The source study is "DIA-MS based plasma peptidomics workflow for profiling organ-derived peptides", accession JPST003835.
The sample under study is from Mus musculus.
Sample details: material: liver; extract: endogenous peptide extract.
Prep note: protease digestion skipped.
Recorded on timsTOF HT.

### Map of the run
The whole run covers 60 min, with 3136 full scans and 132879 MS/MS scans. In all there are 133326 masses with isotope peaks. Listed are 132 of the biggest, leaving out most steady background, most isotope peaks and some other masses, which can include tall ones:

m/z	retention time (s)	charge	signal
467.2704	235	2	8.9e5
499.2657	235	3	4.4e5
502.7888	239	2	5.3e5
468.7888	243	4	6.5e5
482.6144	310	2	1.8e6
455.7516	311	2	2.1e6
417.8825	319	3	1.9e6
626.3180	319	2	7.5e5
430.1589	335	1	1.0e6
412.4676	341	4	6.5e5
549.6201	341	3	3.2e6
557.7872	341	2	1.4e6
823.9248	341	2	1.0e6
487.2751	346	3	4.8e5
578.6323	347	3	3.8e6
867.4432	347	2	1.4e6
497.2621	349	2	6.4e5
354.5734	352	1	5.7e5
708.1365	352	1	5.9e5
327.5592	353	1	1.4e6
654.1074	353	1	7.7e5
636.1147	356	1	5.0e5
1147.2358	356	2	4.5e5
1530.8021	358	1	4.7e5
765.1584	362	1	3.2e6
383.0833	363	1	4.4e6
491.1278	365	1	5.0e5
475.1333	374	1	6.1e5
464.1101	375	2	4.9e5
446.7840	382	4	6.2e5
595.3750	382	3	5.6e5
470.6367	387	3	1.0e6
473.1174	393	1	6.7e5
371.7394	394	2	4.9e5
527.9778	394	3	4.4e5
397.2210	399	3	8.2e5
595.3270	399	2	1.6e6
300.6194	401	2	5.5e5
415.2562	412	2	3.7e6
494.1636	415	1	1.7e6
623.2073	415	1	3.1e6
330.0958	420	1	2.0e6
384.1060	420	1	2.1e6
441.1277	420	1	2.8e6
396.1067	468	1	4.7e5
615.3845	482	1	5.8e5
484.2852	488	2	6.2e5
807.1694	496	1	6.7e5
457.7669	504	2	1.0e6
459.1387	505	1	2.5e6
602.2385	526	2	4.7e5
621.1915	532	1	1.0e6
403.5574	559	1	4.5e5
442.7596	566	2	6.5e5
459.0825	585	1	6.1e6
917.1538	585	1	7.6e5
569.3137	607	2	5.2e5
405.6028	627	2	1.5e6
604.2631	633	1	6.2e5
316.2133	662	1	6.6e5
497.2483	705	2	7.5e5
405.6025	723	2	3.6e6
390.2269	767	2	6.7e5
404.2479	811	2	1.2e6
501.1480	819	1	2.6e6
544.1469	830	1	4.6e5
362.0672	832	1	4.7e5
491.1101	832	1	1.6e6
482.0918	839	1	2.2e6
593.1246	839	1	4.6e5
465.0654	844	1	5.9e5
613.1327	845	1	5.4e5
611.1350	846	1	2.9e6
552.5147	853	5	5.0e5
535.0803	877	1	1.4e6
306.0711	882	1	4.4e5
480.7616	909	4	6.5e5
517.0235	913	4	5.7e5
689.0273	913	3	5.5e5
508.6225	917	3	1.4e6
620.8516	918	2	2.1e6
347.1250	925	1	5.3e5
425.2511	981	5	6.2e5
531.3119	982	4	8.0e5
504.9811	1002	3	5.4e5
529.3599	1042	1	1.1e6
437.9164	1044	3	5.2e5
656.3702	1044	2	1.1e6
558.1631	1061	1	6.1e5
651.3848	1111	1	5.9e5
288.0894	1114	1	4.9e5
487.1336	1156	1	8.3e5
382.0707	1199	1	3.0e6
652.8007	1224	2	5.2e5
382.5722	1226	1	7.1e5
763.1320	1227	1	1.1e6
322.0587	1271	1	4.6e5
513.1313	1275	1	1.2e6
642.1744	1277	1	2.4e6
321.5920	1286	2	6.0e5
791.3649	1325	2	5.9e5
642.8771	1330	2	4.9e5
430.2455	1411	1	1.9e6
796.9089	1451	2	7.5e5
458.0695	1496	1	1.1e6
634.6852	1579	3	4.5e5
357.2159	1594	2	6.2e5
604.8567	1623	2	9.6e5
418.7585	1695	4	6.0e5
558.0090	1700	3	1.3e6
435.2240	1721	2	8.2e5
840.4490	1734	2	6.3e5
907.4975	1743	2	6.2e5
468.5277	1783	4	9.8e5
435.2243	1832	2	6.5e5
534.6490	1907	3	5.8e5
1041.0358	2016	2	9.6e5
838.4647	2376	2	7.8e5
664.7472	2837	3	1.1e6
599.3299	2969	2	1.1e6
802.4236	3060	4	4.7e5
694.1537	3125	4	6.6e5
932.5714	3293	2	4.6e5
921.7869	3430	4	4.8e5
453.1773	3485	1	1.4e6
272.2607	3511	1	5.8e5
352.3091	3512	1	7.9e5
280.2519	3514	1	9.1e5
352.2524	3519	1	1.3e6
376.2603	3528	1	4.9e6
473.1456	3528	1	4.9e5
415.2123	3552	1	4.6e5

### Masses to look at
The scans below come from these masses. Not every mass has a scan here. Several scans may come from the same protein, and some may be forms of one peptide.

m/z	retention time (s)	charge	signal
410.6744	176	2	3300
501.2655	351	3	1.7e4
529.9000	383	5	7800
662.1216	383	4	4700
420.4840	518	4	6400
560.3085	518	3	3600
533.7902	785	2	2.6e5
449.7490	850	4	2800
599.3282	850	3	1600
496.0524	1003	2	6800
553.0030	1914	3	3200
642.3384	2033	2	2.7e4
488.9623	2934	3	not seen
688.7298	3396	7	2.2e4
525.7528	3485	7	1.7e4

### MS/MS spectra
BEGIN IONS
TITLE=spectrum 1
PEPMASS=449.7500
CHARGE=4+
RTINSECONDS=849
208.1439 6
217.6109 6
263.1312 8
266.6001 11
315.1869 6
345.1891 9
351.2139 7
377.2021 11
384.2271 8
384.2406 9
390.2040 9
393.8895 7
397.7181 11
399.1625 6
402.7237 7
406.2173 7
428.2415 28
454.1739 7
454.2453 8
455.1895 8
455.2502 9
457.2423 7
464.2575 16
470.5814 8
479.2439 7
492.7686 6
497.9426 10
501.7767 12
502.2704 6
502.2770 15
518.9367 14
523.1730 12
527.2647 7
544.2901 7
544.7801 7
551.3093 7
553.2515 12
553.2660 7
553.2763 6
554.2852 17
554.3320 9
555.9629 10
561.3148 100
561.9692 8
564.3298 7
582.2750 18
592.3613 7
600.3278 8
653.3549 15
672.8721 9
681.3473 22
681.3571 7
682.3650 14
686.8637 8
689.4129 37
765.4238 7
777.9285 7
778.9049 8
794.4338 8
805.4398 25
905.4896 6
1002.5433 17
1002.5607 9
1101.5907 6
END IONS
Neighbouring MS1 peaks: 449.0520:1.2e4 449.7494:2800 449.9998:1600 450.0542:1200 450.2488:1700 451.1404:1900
Annotation: 397.72: b8²⁺ | 402.72: y7²⁺ | 457.24: y12³⁺ | 464.26: y4 | 492.77: y9-H2O²⁺ | 501.78: y9²⁺ | 518.94: y15³⁺ | 551.31: y10²⁺ | 554.29: b11²⁺ | 561.31: y5 | 564.33: b6 | 689.41: y6 | 794.43: b8 | 905.49: y8 | 1002.54: y9 | 1101.59: y10
Proposed peptide: IKGAGHMVPTDKPRAAF 99%

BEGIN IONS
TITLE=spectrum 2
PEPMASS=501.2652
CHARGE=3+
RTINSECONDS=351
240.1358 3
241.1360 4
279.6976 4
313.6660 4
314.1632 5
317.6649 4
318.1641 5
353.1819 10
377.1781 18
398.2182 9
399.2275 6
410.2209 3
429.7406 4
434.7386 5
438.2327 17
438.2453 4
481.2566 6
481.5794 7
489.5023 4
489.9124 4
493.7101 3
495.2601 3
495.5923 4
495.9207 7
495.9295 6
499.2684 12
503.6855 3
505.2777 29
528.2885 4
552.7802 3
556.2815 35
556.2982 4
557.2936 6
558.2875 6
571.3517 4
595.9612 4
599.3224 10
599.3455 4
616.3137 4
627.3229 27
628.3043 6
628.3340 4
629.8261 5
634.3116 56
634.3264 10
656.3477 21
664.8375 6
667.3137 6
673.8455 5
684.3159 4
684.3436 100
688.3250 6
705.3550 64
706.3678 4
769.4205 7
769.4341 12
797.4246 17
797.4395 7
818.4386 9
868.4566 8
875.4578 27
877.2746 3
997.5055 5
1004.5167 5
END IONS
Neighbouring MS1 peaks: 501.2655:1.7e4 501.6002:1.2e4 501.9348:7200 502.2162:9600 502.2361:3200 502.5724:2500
Annotation: 314.16: b7²⁺ | 317.66: y5²⁺ | 353.18: y6²⁺ | 377.18: y3 | 398.22: b4 | 434.74: b10²⁺ | 438.23: y8²⁺ | 481.26: b5-H2O | 495.26: precursor-H2O³⁺ | 495.59: precursor-NH3³⁺ | 495.93: precursor-NH3³⁺ 13C | 499.27: b5 | 505.28: y4 | 528.29: a6 | 552.78: y11²⁺ | 556.28: b6 | 616.31: y5-H2O | 627.32: b7 | 629.83: y13²⁺ | 634.31: y5 | 656.35: a8 | 664.84: y14-NH3²⁺ | 667.31: b8-NH3 | 684.34: b8 | 688.33: y6-NH3 | 705.36: y6 | 769.43: a9 | 797.42: b9 | 818.44: y7 | 868.46: b10 | 875.46: y8 | 997.51: b11
Proposed peptide: RSPGTGAGLAEKSDR 99%

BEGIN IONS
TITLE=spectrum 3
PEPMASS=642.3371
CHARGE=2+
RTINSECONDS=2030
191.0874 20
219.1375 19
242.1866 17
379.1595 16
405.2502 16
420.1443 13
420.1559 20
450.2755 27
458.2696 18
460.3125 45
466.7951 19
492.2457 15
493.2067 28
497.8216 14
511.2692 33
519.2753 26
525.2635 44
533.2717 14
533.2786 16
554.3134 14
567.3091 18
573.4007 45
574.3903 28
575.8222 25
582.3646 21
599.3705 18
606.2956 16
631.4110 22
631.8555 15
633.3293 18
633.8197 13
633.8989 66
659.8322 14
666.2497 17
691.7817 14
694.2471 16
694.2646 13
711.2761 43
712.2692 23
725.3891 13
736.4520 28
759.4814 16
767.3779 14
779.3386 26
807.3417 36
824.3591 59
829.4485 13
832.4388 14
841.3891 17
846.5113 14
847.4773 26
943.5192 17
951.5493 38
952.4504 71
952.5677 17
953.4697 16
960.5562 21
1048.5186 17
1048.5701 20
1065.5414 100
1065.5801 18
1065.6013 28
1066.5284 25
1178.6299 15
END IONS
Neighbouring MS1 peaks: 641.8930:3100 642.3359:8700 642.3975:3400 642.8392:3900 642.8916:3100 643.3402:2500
Annotation: 191.09: a2 | 219.14: y2 | 242.19: int. LK | 379.16: int. SQY | 405.25: int. YLK | 420.16: b4 | 460.31: y4 | 492.25: int. SQYL | 493.21: int. NSQY | 533.27: b9²⁺ | 573.40: y5 | 633.33: precursor-H2O²⁺ | 633.82: precursor-NH3²⁺ | 694.25: b6-NH3 | 711.28: b6 | 736.45: y6 | 807.34: b7-NH3 | 824.36: b7 | 846.51: y7-H2O | 847.48: y7-NH3 | 951.55: y8 | 952.45: b8 | 1048.52: b9-NH3 | 1048.57: y9-NH3 | 1065.54: b9 | 1065.60: y9 | 1178.63: b10
Proposed peptide: SMNSQYLKLLS 99%

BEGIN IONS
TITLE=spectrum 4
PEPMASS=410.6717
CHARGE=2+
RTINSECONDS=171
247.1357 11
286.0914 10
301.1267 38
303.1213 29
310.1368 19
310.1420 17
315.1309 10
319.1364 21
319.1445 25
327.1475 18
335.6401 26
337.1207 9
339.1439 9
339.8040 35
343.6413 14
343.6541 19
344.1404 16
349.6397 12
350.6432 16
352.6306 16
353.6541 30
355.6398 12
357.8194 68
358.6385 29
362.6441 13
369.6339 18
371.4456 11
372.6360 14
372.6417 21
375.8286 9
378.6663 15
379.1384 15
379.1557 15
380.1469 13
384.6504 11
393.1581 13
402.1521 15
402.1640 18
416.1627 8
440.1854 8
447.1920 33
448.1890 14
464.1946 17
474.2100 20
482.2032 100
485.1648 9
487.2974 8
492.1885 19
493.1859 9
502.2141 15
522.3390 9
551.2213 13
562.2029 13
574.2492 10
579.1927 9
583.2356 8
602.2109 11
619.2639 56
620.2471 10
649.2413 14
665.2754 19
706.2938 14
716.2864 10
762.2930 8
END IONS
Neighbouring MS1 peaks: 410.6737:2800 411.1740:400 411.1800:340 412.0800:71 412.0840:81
Annotation: no assignments
Proposed peptide: no reliable match

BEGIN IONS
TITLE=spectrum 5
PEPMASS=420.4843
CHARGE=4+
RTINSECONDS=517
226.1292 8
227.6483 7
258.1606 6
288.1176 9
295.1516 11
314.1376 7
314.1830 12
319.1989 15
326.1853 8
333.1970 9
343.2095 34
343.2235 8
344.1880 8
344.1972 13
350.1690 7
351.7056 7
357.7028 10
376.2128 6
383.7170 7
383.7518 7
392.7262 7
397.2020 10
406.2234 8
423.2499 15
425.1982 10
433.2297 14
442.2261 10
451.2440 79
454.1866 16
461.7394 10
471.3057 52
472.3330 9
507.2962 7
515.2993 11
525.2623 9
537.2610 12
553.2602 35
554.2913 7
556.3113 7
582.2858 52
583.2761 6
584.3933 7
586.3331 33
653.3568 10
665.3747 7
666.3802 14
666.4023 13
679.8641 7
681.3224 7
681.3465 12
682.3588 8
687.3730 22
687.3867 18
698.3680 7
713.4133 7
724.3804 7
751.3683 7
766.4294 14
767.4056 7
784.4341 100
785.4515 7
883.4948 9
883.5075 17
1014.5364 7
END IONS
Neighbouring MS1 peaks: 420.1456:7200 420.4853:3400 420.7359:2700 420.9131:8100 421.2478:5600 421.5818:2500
Annotation: 314.14: int. PTD | 314.18: int. KGAG | 326.19: y3-NH3 | 343.21: y3 | 344.20: y6²⁺ | 383.72: y7-H2O²⁺ | 392.73: y7²⁺ | 425.20: int. GHMV | 471.31: y4 | 586.33: y5 | 665.37: b7 | 687.37: y6 | 724.38: y14-NH3²⁺ | 766.43: y7-H2O | 767.41: y7-NH3 | 784.43: y7 | 883.49: y8 | 1014.54: y9
Proposed peptide: TIKGAGHMVPTDKPRA 90%

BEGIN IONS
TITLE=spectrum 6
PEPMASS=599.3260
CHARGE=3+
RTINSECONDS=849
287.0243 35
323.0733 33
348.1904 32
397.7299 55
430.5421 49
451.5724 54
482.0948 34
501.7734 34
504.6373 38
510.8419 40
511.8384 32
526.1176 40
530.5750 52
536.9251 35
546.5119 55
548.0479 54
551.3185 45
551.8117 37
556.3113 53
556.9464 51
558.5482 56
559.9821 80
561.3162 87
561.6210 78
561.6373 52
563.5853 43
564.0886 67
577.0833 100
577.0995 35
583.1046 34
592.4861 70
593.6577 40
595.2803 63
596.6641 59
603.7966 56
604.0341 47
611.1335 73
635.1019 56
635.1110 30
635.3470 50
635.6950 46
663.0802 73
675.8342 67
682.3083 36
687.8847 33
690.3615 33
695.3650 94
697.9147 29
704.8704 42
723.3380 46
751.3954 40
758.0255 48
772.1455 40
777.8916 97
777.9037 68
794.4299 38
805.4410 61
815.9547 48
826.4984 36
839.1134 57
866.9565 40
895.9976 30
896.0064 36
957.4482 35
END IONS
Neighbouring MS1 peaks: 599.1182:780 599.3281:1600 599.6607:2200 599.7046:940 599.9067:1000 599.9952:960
The same neutral mass as scan 1, at another charge and at about the same time. Shared peaks include that scan's b8, y5 and y9²⁺.
Annotation: 348.19: b7²⁺ | 501.77: y9²⁺ | 561.32: y5 | 593.66: precursor-NH3³⁺ | 695.37: b7 | 704.87: y13-H2O²⁺ | 777.89: y15²⁺ | 794.43: b8 | 815.95: b16²⁺
Proposed peptide: IKGAGHMVPTDKPRAAF 90%

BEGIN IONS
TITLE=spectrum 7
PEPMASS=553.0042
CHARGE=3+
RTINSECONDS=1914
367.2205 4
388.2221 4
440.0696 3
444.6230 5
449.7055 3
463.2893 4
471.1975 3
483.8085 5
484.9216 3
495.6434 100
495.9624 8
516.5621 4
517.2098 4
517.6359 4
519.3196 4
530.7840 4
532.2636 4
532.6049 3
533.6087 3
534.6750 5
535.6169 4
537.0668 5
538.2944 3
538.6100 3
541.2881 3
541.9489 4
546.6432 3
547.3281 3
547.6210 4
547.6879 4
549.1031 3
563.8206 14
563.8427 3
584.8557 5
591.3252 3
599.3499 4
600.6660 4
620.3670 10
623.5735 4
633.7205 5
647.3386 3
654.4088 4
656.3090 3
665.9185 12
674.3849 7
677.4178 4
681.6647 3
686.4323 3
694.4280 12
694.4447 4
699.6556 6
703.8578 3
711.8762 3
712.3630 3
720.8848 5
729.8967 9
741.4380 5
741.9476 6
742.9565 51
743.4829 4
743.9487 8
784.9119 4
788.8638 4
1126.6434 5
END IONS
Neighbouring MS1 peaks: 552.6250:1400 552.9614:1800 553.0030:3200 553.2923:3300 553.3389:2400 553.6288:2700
Annotation: 463.29: y14³⁺ | 495.64: y15³⁺ | 519.32: y16³⁺ | 547.33: precursor-NH3³⁺ | 665.92: y13²⁺ | 694.43: y14²⁺ | 741.95: b16²⁺ | 742.96: y15²⁺
Proposed peptide: TAPGPGLGPRVGPLLVR 90%

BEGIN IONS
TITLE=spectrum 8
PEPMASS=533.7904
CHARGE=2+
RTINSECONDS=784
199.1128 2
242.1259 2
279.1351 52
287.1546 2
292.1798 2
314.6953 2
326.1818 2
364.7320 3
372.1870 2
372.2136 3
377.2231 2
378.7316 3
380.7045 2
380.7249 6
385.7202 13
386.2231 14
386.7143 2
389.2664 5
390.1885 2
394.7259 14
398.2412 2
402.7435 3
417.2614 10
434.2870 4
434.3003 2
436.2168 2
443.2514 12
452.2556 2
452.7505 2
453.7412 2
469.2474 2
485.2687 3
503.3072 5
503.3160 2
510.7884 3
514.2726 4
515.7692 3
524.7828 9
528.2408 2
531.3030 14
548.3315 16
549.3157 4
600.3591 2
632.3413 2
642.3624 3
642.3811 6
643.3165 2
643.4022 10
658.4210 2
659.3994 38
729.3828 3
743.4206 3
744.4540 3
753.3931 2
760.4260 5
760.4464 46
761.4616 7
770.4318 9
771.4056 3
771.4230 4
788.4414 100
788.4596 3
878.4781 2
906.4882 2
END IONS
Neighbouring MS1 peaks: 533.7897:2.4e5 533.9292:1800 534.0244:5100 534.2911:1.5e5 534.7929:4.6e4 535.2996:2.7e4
Annotation: 279.14: y2 | 372.19: int. NKE | 385.72: b6-H2O²⁺ | 389.27: a3 | 394.73: b6²⁺ | 417.26: b3 | 443.25: b7²⁺ | 485.27: int. LNKE | 503.31: a4 | 514.27: b4-NH3 | 524.78: precursor-H2O²⁺ | 531.30: b4 | 659.40: b5 | 760.45: a6 | 770.43: b6-H2O | 771.42: b6-NH3 | 788.44: b6
Proposed peptide: RFLNKEPY 99%

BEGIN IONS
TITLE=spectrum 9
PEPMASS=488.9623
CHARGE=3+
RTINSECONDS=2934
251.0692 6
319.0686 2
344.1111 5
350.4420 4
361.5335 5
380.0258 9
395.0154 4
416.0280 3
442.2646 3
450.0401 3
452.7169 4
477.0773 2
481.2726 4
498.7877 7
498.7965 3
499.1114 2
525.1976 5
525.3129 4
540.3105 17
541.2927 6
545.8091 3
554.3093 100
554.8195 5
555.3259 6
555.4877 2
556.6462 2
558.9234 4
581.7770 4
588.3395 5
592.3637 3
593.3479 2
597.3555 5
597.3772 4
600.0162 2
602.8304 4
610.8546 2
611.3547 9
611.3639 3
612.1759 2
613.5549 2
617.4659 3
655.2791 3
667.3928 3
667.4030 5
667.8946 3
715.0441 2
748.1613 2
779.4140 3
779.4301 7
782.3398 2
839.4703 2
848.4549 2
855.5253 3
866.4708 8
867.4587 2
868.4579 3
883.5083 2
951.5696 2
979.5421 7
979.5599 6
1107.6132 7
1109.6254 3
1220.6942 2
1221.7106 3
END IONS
Annotation: 442.26: int. SLQL | 481.27: b8-H2O²⁺ | 554.31: b9²⁺ | 593.35: b5 | 610.85: b10²⁺ | 667.39: b11²⁺ | 667.89: b11²⁺ 13C | 779.43: b6 | 848.45: b7-H2O | 866.47: b7 | 979.54: b8 | 1107.61: b9 | 1220.69: b10
Proposed peptide: SHVRLWSLQLIL 99%

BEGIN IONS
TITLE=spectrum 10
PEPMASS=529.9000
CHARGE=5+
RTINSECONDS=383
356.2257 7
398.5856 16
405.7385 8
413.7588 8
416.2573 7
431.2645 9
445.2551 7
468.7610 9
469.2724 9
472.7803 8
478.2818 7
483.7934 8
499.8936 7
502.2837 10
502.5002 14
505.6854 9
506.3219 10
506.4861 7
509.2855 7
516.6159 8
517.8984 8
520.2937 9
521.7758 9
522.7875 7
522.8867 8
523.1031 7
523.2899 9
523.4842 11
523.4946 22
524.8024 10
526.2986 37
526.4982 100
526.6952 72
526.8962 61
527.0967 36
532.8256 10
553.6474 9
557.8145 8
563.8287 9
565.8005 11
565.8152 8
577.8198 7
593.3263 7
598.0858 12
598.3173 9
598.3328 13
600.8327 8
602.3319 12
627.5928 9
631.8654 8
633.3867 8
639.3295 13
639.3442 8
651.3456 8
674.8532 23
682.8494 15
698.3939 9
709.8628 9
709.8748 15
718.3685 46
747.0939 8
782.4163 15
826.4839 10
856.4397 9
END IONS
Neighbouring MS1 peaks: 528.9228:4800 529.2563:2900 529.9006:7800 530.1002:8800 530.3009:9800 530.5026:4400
Annotation: 526.30: precursor-H2O⁵⁺ | 526.50: precursor-NH3⁵⁺ | 526.70: precursor-NH3⁵⁺ 13C | 526.90: precursor-NH3⁵⁺ 13C2 | 527.10: precursor-NH3⁵⁺ 13C3 | 532.83: b9-H2O²⁺ | 565.80: y10²⁺ | 639.33: y11²⁺ | 682.85: y12²⁺ | 718.37: y13²⁺ | 782.42: y14²⁺ | 826.48: b7
Proposed peptide: QKKDRVAQKKASFLRAQERAAES 90%

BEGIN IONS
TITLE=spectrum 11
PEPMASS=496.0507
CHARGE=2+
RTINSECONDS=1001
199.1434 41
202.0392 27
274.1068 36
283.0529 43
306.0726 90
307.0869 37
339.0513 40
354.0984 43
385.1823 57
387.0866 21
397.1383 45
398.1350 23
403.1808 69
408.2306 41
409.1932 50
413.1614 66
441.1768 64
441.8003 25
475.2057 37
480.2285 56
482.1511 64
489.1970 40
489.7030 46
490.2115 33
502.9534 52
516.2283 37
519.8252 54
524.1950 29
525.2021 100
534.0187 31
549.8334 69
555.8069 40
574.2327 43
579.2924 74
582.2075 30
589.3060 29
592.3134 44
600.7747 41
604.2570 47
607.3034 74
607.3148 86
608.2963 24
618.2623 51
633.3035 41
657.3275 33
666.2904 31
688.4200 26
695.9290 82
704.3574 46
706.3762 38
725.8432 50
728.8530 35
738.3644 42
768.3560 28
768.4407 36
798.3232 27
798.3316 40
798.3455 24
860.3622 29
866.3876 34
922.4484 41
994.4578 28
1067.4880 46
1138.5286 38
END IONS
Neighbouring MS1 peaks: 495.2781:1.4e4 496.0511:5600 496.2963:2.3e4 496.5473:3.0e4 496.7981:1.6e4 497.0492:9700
Annotation: no assignments
Proposed peptide: no reliable match

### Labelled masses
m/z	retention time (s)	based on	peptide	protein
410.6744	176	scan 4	unlabelled	-
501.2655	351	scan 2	RSPGTGAGLAEKSDR	Gjb1
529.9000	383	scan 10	QKKDRVAQKKASFLRAQERAAES	Rpl5
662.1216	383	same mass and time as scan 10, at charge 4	QKKDRVAQKKASFLRAQERAAES	Rpl5
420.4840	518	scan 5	TIKGAGHMVPTDKPRA	Ctsa
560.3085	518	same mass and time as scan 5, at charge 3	TIKGAGHMVPTDKPRA	Ctsa
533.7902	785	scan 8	RFLNKEPY	Ctsa
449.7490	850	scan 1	IKGAGHMVPTDKPRAAF	Ctsa
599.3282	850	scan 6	IKGAGHMVPTDKPRAAF	Ctsa
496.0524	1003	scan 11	unlabelled	-
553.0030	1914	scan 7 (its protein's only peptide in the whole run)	TAPGPGLGPRVGPLLVR	Pex6 (rests on one peptide)
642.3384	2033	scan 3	SMNSQYLKLLS	Ctsa
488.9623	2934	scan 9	SHVRLWSLQLIL	Gjb1
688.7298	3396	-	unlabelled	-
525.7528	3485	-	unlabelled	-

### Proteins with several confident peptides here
- Scans 1, 3, 5, 6 and 8: 4 peptides of Lysosomal protective protein (Ctsa, P16675). These scans cover residues 370-380, 445-462 and 467-474 of its 474 residues.
- Scans 2 and 9: 2 peptides of Gap junction beta-1 protein (Gjb1, P28230). These scans cover residues 72-83 and 265-279 of its 283 residues.